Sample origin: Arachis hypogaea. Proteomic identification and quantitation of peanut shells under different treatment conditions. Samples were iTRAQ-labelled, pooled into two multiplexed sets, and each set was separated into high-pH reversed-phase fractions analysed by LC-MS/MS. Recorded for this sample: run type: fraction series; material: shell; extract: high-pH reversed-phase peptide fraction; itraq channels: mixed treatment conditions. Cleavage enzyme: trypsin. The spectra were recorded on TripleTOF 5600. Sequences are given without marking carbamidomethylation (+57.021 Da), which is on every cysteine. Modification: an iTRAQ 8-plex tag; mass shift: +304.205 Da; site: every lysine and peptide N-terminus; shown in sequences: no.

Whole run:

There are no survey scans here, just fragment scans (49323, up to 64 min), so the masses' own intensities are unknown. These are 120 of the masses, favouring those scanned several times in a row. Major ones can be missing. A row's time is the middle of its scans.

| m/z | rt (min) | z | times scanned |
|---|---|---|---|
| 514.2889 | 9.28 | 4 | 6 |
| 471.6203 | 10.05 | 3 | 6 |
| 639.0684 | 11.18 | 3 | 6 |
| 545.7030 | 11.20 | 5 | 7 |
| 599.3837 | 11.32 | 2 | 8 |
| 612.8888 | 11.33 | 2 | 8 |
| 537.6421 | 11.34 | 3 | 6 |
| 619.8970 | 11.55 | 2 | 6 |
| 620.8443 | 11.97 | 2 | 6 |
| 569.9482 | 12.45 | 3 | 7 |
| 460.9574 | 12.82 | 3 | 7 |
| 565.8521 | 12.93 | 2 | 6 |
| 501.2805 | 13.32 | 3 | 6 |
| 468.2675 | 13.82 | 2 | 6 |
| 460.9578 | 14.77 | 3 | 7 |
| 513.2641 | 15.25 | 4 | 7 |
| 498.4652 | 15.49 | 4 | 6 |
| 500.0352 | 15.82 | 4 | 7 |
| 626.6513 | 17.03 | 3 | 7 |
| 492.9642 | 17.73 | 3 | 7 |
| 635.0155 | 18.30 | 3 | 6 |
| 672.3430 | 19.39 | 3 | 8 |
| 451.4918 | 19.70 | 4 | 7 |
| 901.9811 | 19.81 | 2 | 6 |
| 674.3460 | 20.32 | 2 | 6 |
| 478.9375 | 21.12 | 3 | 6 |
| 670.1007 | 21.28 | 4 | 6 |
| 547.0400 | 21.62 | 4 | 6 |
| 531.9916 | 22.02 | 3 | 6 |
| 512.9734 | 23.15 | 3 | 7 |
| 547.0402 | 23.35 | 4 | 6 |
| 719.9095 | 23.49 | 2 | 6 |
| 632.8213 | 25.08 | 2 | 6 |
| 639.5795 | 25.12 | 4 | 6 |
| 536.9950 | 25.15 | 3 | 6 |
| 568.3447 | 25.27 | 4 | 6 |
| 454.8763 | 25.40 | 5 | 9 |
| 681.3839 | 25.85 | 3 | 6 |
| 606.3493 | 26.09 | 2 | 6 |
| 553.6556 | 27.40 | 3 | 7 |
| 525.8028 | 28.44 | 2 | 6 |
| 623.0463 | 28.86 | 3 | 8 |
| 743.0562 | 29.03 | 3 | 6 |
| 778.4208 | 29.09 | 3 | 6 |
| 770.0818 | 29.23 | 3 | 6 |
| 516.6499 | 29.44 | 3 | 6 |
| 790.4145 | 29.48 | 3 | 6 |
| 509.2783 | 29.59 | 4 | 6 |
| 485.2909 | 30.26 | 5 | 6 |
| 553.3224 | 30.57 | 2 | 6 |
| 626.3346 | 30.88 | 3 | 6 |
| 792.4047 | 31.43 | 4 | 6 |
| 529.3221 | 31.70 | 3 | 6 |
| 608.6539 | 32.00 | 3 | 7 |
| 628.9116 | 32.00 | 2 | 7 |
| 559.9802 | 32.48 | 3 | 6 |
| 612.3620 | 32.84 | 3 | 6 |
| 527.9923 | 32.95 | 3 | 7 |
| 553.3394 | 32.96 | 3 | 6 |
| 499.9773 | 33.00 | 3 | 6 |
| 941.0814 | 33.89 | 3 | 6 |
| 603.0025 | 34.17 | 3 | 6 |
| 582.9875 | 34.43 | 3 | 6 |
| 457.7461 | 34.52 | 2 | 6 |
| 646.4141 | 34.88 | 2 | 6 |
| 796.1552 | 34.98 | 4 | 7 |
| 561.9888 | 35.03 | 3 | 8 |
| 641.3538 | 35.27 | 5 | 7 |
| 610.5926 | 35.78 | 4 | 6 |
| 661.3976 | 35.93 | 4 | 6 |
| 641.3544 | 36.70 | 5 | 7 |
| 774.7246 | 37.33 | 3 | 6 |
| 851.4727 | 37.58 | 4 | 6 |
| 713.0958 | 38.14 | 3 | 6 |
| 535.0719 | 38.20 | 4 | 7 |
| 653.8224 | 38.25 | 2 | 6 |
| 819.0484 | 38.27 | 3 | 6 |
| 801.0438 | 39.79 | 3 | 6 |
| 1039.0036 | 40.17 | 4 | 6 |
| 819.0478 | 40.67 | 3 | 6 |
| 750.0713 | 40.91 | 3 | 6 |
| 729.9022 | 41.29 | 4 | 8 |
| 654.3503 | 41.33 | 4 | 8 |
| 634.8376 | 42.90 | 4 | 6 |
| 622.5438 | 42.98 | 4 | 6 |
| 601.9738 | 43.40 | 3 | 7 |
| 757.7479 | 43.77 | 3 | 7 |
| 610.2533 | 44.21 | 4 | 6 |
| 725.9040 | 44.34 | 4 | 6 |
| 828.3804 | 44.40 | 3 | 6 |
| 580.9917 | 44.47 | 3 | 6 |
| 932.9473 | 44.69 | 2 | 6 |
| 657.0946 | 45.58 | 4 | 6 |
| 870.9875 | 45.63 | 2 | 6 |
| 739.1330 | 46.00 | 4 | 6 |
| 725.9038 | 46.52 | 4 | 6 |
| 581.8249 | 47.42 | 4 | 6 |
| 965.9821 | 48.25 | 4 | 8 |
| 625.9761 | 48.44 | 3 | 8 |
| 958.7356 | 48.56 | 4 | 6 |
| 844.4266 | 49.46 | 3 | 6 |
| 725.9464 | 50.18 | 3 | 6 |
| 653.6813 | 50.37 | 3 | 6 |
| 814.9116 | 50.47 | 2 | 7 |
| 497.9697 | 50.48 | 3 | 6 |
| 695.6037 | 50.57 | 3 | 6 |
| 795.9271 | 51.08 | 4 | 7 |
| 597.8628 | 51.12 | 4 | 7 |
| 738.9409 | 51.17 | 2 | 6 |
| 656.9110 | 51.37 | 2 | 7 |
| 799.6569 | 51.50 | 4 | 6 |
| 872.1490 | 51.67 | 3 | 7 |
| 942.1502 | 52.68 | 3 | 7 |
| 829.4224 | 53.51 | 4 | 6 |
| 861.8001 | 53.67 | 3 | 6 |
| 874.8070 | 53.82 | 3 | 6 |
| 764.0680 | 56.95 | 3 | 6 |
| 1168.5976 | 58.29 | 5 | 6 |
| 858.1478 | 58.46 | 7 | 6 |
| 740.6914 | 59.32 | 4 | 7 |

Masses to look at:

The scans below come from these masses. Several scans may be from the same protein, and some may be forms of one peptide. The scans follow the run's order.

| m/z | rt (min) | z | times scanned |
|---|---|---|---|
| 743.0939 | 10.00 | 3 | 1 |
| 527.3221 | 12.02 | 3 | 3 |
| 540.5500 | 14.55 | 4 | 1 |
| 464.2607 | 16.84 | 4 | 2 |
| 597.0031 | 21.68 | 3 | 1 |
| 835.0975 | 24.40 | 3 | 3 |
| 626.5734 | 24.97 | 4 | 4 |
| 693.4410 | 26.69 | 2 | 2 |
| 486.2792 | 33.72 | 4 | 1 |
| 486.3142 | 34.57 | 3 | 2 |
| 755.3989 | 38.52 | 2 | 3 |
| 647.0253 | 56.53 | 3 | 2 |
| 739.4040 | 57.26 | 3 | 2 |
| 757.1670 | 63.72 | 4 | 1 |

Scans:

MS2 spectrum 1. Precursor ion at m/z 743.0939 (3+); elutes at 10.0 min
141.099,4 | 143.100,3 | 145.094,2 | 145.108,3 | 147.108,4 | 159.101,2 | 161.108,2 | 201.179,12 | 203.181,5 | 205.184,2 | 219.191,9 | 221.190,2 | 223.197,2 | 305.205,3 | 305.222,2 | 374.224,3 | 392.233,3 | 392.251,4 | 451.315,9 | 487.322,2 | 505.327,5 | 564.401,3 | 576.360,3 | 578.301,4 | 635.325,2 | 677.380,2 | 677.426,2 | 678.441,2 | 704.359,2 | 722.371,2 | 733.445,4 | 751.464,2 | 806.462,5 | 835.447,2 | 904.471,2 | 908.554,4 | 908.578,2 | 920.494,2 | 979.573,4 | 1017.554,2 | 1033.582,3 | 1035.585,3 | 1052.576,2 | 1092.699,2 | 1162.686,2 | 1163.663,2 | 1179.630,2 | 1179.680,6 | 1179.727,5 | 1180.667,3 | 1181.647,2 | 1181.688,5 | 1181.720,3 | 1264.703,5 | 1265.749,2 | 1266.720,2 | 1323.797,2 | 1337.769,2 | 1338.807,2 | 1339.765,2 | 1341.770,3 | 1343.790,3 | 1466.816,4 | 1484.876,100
What each peak is: y1 +K 451.32, y2 +L 564.40, b1 +S 392.25, b3 +AL 576.36, b4 +T 677.43, b5 +E 806.46, b7 +AR 1033.58
Putative peptide: SALTEARQREESLK selected as M+1 (confidence 75%)
Source protein: Protein CROWDED NUCLEI (Ahy_B01g053193, A0A445ARD3), if the peptide is right

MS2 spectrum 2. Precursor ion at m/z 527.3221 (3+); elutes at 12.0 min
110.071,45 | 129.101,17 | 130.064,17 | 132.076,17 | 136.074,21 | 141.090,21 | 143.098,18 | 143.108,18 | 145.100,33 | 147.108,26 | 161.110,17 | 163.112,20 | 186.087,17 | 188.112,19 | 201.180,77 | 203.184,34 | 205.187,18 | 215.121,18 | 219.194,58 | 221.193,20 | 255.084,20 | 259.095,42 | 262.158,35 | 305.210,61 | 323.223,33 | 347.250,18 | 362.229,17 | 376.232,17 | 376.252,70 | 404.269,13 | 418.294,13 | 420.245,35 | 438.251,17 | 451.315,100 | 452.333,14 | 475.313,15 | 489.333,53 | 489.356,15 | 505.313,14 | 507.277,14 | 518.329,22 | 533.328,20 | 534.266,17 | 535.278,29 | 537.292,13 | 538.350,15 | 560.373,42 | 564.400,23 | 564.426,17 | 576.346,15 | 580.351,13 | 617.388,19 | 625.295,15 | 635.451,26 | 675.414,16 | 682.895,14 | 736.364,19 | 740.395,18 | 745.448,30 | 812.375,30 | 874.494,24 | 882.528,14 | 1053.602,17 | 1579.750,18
What each peak is: y1 +K 451.32, y2 +L 564.40, y3 +A 635.45, b1 +A 376.25, b2 +I 489.33, b3 +A 560.37, b4 +G 617.39, b5 +Q 745.45, b6 +E 874.49, intact tag 305.21
Putative peptide: AIAGQEAALK (confidence 99%)
Source protein: Protein CROWDED NUCLEI (Ahy_B01g053193, A0A445ARD3)

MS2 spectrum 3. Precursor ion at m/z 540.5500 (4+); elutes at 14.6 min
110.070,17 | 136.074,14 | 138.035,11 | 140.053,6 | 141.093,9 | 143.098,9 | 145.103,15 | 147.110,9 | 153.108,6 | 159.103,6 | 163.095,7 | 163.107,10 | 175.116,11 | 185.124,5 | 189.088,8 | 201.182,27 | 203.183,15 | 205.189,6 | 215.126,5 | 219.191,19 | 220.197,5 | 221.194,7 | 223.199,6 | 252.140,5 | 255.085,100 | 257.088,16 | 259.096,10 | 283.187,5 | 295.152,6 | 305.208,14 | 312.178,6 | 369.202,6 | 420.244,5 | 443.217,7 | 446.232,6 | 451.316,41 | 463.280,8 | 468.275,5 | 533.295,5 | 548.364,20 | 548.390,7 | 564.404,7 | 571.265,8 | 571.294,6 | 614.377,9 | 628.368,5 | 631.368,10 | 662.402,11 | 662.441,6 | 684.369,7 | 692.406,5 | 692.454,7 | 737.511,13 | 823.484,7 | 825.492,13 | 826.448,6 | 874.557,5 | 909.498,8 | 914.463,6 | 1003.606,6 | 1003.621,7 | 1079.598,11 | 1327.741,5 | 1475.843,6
What each peak is: y1 +R 175.12, y2 +H 312.18, y3 +M 443.22, y5 +LQ 684.37, y7 +TE 914.46, b1 +K 737.51, b2 +H 874.56, b3 +E 1003.62, b7 1475.84, y2-NH3 295.15, b5-H2O++ 614.38, H immonium 110.07
Putative peptide: KHELETELQMHR (confidence 90%)
Source protein: Protein CROWDED NUCLEI (Ahy_B01g053193, A0A445ARD3)

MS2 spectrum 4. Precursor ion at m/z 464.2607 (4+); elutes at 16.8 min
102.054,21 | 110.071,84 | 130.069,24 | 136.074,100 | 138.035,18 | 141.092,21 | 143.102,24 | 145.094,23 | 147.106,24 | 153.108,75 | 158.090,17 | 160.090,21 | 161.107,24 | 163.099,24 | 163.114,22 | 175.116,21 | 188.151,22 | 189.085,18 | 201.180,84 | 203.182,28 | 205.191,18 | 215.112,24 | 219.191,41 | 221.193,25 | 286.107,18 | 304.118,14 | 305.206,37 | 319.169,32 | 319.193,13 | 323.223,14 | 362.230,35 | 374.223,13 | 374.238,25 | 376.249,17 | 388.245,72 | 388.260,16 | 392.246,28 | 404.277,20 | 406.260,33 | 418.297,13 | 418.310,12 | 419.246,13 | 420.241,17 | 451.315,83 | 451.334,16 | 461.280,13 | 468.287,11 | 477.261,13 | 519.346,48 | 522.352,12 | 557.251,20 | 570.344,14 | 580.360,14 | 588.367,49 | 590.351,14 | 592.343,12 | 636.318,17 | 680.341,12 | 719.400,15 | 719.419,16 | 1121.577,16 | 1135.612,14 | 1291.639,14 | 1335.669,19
What each peak is: y1 +K 451.32, y2 +H 588.37, y9 1335.67, b1 +T 406.26, b2 +L 519.35, b4 +AE 719.42, b8 1135.61, E immonium 102.05, H immonium 110.07
Putative peptide: TLAESSELMHK (confidence 99%)
Source protein: Protein CROWDED NUCLEI (Ahy_B01g053193, A0A445ARD3)

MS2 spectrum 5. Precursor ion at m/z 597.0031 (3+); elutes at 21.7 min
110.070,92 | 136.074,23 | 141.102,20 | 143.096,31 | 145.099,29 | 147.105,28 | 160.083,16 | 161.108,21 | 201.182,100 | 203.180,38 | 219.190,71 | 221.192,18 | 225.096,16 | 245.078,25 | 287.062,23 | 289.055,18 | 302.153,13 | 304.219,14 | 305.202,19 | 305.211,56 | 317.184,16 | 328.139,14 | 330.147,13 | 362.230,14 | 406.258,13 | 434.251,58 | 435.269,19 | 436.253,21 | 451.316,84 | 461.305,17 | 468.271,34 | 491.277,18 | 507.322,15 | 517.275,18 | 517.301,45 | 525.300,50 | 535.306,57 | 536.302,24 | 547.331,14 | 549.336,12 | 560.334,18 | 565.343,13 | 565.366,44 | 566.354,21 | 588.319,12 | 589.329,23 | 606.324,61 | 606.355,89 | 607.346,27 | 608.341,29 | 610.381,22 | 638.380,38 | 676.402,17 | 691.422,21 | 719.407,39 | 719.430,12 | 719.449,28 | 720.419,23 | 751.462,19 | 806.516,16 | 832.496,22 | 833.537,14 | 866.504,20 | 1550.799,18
What each peak is: y1 +K 451.32, y2 +N 565.37, b1 +Y 468.27, b2 +G 525.30, b3 +L 638.38, b4 +L 751.46, b5 +D 866.50, y3-NH3 676.40, a3 610.38, Y immonium 136.07, intact tag 305.21
Putative peptide: YGLLDETQNK (confidence 99%)
Source protein: Uncharacterized protein (Ahy_A10g046944, A0A445B116)

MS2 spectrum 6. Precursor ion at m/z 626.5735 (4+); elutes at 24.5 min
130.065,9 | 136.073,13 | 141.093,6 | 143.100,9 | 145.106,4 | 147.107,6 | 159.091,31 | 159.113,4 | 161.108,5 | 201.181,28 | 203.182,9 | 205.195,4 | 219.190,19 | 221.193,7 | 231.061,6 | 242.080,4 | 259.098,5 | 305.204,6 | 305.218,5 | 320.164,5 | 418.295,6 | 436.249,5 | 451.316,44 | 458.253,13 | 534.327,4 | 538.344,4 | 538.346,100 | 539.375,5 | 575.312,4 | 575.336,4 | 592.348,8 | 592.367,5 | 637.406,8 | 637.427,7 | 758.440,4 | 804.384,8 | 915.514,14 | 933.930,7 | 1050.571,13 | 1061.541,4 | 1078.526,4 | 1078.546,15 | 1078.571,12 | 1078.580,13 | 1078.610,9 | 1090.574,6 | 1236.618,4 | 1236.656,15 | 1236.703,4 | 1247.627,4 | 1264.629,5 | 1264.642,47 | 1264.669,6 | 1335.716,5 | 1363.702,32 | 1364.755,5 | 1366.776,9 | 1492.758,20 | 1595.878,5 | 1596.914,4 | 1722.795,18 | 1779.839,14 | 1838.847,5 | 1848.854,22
What each peak is: y1 +K 451.32, y2 +S 538.35, y3 +V 637.43, b1 +M 436.25, b2 +R 592.35, b5 +PPE 915.51, b5++ 458.25, b6 +Y 1078.57, b7 +W 1264.64, b8 +V 1363.70, b9 +E 1492.76, b10++ +D 804.38, b11 +D 1722.80, b12 +G 1779.84, b13++ +S 933.93, b2-NH3 575.34, b6-NH3 1061.54, b7-NH3 1247.63, b13-H2O 1848.85, a6 1050.57, a8 1335.72, internal DD 231.06, Y immonium 136.07, W immonium 159.09
Putative peptide: MRPPEYWVEDDGSVSK (confidence 99%)
Source protein: diaminopimelate decarboxylase (Ahy_B10g105507, A0A444X8L1)

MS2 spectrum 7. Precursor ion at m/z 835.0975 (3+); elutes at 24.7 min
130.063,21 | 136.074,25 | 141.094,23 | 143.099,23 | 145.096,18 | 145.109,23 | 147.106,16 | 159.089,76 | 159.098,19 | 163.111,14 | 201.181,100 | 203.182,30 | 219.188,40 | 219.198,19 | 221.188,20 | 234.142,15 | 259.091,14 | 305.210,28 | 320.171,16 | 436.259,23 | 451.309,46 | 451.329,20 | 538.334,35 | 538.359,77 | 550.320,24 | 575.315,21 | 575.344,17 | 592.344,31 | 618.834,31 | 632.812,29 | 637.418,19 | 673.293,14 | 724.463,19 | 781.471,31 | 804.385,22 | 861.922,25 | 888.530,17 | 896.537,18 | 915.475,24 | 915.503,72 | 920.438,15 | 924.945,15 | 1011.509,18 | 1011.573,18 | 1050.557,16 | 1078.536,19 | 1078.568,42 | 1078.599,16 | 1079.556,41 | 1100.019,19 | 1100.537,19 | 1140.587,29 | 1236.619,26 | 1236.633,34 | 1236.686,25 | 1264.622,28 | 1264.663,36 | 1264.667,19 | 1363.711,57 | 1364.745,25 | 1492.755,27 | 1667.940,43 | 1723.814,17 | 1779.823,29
Same neutral mass as scan 6, in a different charge state and at about the same time. The peaks in common include scan 6's b7, b8, b9, b10++, b12, y1, y2 and y3.
What each peak is: y1 +K 451.31, y2 +S 538.36, y3 +V 637.42, y4 +S 724.46, y5 +G 781.47, y7 +DD 1011.51, y8 +E 1140.59, b1 +M 436.26, b2 +R 592.34, b5 +PPE 915.50, b6 +Y 1078.57, b7 +W 1264.66, b8 +V 1363.71, b9 +E 1492.76, b10++ +D 804.39, b11++ +D 861.92, b12 +G 1779.82, b13-H2O++ 924.95, internal PPEYW 673.29, Y immonium 136.07, W immonium 159.09, intact tag 305.21
Putative peptide: MRPPEYWVEDDGSVSK (confidence 99%)
Source protein: diaminopimelate decarboxylase (Ahy_B10g105507, A0A444X8L1)

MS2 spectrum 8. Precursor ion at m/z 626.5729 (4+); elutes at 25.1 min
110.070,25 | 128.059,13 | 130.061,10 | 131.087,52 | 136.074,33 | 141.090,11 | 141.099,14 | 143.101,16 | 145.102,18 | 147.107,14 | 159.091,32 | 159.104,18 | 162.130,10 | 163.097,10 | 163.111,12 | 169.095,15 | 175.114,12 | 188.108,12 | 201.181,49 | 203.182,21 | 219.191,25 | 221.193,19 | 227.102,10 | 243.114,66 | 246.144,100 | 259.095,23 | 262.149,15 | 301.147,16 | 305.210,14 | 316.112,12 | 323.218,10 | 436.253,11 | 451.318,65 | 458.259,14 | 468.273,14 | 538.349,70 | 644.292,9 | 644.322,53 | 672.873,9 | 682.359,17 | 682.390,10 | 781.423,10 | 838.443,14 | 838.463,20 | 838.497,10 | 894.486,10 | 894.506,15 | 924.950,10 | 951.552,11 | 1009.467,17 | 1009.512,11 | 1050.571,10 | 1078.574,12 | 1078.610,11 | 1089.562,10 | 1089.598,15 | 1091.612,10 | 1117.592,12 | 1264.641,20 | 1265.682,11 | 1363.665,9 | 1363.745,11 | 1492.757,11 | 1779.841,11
Same precursor as scan 6. The peaks in common include that scan's b1, b5++, b6, b7, b9, b12, y1 and y2.
What each peak is: y1 +K 451.32, y2 +S 538.35, b1 +M 436.25, b5++ 458.26, b6 +Y 1078.57, b7 +W 1264.64, b8++ +V 682.36, b9 +E 1492.76, b12 +DDG 1779.84, a6 1050.57, Y immonium 136.07, W immonium 159.09, intact tag 305.21
Putative peptide: MRPPEYWVEDDGSVSK (confidence 99%)
Source protein: diaminopimelate decarboxylase (Ahy_B10g105507, A0A444X8L1)

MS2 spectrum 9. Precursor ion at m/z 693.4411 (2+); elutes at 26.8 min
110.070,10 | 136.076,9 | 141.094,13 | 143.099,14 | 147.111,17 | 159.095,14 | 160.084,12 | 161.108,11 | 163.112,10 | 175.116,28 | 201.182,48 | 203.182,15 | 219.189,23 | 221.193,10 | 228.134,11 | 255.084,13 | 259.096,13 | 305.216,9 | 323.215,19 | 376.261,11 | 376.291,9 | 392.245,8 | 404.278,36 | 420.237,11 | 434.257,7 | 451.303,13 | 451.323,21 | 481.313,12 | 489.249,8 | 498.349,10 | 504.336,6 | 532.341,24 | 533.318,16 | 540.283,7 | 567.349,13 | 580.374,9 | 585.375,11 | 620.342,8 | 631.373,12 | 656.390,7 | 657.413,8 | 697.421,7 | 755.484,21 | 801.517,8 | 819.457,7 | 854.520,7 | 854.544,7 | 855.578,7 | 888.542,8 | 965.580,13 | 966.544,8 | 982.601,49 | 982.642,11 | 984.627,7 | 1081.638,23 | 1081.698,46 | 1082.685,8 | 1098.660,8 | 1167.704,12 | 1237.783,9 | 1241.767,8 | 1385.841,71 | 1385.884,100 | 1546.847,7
What each peak is: y1 +R 175.12, y4 +PLI 498.35, y5 +S 585.38, y7 +VA 755.48, y8 +V 854.54, y9 +Q 982.60, b1 +V 404.28, b2 +Q 532.34, b5 +VVA 801.52, b6 +S 888.54, y4-NH3 481.31, y9-NH3 965.58, b8-NH3 1081.64, a1 376.29, a2 504.34, p 1385.88
Putative peptide: VQVVASPLIR (confidence 99%)
Source protein: PsbP C-terminal domain-containing protein (Ahy_A10g047382, A0A445B2D4)

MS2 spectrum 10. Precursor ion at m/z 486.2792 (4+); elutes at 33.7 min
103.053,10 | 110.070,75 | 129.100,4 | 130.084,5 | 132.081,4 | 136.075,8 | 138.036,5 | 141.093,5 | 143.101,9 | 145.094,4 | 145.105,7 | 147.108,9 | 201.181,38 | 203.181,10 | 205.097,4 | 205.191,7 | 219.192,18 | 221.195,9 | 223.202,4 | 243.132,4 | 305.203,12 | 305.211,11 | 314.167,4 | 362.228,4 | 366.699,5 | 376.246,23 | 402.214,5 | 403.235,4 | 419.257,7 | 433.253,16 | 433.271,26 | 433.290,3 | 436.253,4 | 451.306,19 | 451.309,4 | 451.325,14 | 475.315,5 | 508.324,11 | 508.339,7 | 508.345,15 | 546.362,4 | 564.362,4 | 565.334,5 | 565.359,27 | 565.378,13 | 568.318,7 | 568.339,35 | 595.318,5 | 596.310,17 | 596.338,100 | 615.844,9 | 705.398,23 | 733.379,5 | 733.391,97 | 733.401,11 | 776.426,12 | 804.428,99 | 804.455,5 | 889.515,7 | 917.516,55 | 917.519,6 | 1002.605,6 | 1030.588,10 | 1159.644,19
What each peak is: y1 +K 451.33, y2 +G 508.34, y3 +G 565.36, b1 +A 376.25, b2 +G 433.27, b3 +Y 596.34, b4 +H 733.39, b5 +A 804.43, b6 +L 917.52, b7 +I 1030.59, b8 +E 1159.64, b9++ +A 615.84, a3 568.34, a4 705.40, a6 889.52, a7 1002.61, internal FG 205.10, internal IE 243.13, H immonium 110.07, Y immonium 136.08, intact tag 305.21
Putative peptide: AGYHALIEAFGGK (confidence 99%)
Source protein: 2-hydroxyacyl-CoA lyase (Ahy_B05g074426, A0A444YYV3)

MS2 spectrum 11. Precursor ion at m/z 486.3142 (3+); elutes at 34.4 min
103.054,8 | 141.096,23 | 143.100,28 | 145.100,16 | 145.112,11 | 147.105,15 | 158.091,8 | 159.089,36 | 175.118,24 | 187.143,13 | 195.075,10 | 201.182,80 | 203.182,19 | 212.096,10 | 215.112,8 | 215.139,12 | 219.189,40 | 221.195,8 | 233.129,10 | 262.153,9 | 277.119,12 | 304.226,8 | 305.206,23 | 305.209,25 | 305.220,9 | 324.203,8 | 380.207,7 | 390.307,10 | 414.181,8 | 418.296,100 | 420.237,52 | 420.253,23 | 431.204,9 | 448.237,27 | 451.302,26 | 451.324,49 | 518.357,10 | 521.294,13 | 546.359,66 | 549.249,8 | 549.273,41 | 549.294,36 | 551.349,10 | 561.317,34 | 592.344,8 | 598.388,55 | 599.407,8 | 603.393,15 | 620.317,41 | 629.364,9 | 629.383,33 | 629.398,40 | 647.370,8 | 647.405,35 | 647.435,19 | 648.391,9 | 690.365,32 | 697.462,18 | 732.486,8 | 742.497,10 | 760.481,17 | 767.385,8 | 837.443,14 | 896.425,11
What each peak is: y1 +K 451.32, y2 +F 598.39, y3 +V 697.46, b1 +L 418.30, b2 +Q 546.36, b3 +T 647.41, b4 +L 760.48, b3-H2O 629.40, a1 390.31, a2 518.36
Putative peptide: LQTLVFK (confidence 99%)
Source protein: Uncharacterized protein (Ahy_A10g046944, A0A445B116)

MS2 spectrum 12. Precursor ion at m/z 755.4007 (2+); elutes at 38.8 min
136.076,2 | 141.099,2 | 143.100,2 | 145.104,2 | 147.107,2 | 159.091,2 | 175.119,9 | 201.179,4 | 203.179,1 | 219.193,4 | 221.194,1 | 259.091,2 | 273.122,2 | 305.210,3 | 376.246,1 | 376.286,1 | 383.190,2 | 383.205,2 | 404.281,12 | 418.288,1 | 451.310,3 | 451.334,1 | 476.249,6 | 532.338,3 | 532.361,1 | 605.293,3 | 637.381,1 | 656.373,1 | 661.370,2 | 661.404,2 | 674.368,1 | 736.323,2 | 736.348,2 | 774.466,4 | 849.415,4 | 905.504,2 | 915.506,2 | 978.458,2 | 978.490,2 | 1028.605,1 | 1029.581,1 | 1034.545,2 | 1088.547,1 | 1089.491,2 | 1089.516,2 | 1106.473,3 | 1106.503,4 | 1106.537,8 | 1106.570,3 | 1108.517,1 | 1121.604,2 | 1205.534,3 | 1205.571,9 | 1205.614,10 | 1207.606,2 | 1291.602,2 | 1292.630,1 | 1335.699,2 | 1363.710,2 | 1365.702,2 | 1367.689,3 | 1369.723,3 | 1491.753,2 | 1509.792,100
What each peak is: y1 +R 175.12, y4 +SVD 476.25, y5 +E 605.29, y6 +M 736.32, y7 +I 849.42, y8 +E 978.46, y9 +Q 1106.50, b1 +V 404.28, b2 +Q 532.34, b3 +E 661.37, b4 +I 774.47, b5 +M 905.50, b6 +E 1034.55, b9 +SVD 1335.70, y2-NH3 273.12, y9-NH3 1089.49, a1 376.29, p 1509.79, intact tag 305.21
Putative peptide: VQEIMESVDR (confidence 99%)
Source protein: diaminopimelate decarboxylase (Ahy_B10g105507, A0A444X8L1)

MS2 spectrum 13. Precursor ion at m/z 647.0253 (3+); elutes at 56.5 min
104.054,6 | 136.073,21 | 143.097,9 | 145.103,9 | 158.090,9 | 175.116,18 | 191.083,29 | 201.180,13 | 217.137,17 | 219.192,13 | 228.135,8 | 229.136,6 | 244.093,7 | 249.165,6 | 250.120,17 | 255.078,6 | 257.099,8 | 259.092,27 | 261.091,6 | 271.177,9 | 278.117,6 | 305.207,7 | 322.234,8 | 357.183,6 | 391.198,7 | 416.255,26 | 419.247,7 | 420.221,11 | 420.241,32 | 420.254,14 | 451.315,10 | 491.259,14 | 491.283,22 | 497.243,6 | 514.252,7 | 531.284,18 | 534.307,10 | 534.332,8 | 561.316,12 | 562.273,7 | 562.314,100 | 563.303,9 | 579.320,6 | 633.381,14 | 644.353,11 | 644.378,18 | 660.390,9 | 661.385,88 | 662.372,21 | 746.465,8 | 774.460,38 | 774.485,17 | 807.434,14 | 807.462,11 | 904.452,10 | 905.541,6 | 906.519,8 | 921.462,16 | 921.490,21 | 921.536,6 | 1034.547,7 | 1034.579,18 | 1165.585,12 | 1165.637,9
What each peak is: y1 +R 175.12, y3 +QI 416.26, y4 +D 531.28, y5 +I 644.38, y6 +Y 807.43, y7 +N 921.49, y8 +I 1034.58, y9 +M 1165.59, b1 +D 420.24, b2 +A 491.28, b3 +A 562.31, b4 +V 661.39, b5 +I 774.46, y1-NH3 158.09, y2-NH3 271.18, y4-NH3 514.25, y7-NH3 904.45, internal IN 228.14, internal DQ 244.09, internal INY 391.20, M immonium 104.05, Y immonium 136.07
Putative peptide: DAAVIMINYIDQIR (confidence 99%)
Source protein: diaminopimelate decarboxylase (Ahy_B10g105507, A0A444X8L1)

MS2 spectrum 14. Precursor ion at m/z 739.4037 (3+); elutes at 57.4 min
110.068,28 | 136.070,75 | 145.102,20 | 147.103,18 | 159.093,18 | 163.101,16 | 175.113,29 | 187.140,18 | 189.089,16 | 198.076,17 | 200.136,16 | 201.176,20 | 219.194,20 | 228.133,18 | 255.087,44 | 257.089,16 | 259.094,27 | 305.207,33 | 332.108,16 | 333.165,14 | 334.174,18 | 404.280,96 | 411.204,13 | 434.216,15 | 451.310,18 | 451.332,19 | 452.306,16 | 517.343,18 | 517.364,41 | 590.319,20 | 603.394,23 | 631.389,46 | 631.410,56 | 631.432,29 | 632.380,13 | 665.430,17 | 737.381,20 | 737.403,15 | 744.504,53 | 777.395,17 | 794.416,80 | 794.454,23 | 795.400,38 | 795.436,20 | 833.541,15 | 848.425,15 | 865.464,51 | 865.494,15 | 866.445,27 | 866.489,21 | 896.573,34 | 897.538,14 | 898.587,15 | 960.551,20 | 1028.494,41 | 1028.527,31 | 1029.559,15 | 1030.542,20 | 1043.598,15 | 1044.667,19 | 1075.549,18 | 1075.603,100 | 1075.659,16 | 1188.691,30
What each peak is: y5 590.32, y6 +F 737.40, y7 +G 794.42, y8 +A 865.46, y9 +Y 1028.53, b1 +V 404.28, b2 +I 517.36, b3 +N 631.41, b4 +I 744.50, b6 +SE 960.55, b7 +D 1075.60, b8 +I 1188.69, y7-NH3 777.40, y8-NH3 848.43
Putative peptide: VINISEDIYAGFNSTLR (confidence 85%); alternatively VINLSEDIFSGFNSTLR (confidence 10%)
Source protein: 1,3-beta-glucan synthase (Ahy_A09g041747, A0A445BDN6)

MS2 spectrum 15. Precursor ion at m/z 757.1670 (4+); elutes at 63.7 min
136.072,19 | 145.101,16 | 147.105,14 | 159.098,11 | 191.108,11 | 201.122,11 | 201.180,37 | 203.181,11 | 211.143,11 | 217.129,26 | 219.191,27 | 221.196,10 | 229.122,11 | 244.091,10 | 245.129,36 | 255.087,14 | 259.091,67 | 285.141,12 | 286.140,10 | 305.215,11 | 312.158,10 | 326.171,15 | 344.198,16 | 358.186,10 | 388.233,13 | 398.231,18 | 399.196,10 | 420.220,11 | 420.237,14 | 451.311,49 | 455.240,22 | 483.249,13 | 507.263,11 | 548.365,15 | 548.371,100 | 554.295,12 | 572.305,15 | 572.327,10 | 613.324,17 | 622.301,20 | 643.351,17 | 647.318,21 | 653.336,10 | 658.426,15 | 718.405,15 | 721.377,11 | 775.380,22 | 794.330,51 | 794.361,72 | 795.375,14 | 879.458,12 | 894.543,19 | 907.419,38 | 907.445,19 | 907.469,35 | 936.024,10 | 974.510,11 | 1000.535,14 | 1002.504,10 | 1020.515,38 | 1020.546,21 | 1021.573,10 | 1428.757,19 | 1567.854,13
What each peak is: y1 +K 451.31, y2 +P 548.37, y5 +AFQ 894.54, b1 +D 420.24, b2 +S 507.26, b3 +D 622.30, b5 +GD 794.36, b6 +L 907.42, b7 +L 1020.52, b7-H2O 1002.50, internal GDL 286.14, internal PFV 344.20, internal PFVLD 572.31, intact tag 305.22
Putative peptide: DSDGDLLPFVLDALNEIAFQPK (confidence 90%)
Source protein: Stromal processing peptidase, chloroplastic (Ahy_B05g078707, A0A444Z7U2)

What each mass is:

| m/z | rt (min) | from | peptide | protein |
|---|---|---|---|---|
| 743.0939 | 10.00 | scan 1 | SALTEARQREESLK selected as M+1 (uncertain) | Protein CROWDED NUCLEI (A0A445ARD3), if the peptide is right |
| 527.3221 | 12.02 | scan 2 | AIAGQEAALK | Protein CROWDED NUCLEI (A0A445ARD3) |
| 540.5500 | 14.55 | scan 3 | KHELETELQMHR | Protein CROWDED NUCLEI (A0A445ARD3) |
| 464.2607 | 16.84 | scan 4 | TLAESSELMHK | Protein CROWDED NUCLEI (A0A445ARD3) |
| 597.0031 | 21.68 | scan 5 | YGLLDETQNK | Uncharacterized protein (A0A445B116) |
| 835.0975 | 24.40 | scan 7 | MRPPEYWVEDDGSVSK | diaminopimelate decarboxylase (A0A444X8L1) |
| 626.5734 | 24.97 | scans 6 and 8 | MRPPEYWVEDDGSVSK | diaminopimelate decarboxylase (A0A444X8L1) |
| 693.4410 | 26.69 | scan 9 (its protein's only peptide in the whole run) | VQVVASPLIR | PsbP C-terminal domain-containing protein (A0A445B2D4) (rests on one peptide) |
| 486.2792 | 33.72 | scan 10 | AGYHALIEAFGGK | 2-hydroxyacyl-CoA lyase (A0A444YYV3) |
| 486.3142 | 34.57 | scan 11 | LQTLVFK | Uncharacterized protein (A0A445B116) |
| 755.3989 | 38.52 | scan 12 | VQEIMESVDR | diaminopimelate decarboxylase (A0A444X8L1) |
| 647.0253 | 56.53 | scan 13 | DAAVIMINYIDQIR | diaminopimelate decarboxylase (A0A444X8L1) |
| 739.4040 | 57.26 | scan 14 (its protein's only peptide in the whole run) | VINISEDIYAGFNSTLR | 1,3-beta-glucan synthase (A0A445BDN6) (rests on one peptide) |
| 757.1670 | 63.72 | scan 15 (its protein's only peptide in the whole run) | DSDGDLLPFVLDALNEIAFQPK | Stromal processing peptidase, chloroplastic (A0A444Z7U2) (rests on one peptide) |

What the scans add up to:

- Scans 2, 3 and 4: 3 peptides of Protein CROWDED NUCLEI (Ahy_B01g053193, A0A445ARD3). These scans cover residues 96-106, 348-357 and 360-371 of its 1037 residues. Scan 1 may belong here too.
- Scans 5 and 11: 2 peptides of Uncharacterized protein (Ahy_A10g046944, A0A445B116). These scans cover residues 88-97 and 114-120 of its 200 residues.
- Scans 6, 7, 8, 12 and 13: 3 peptides of diaminopimelate decarboxylase (Ahy_B10g105507, A0A444X8L1). These scans cover residues 85-94, 283-296 and 458-473 of its 490 residues.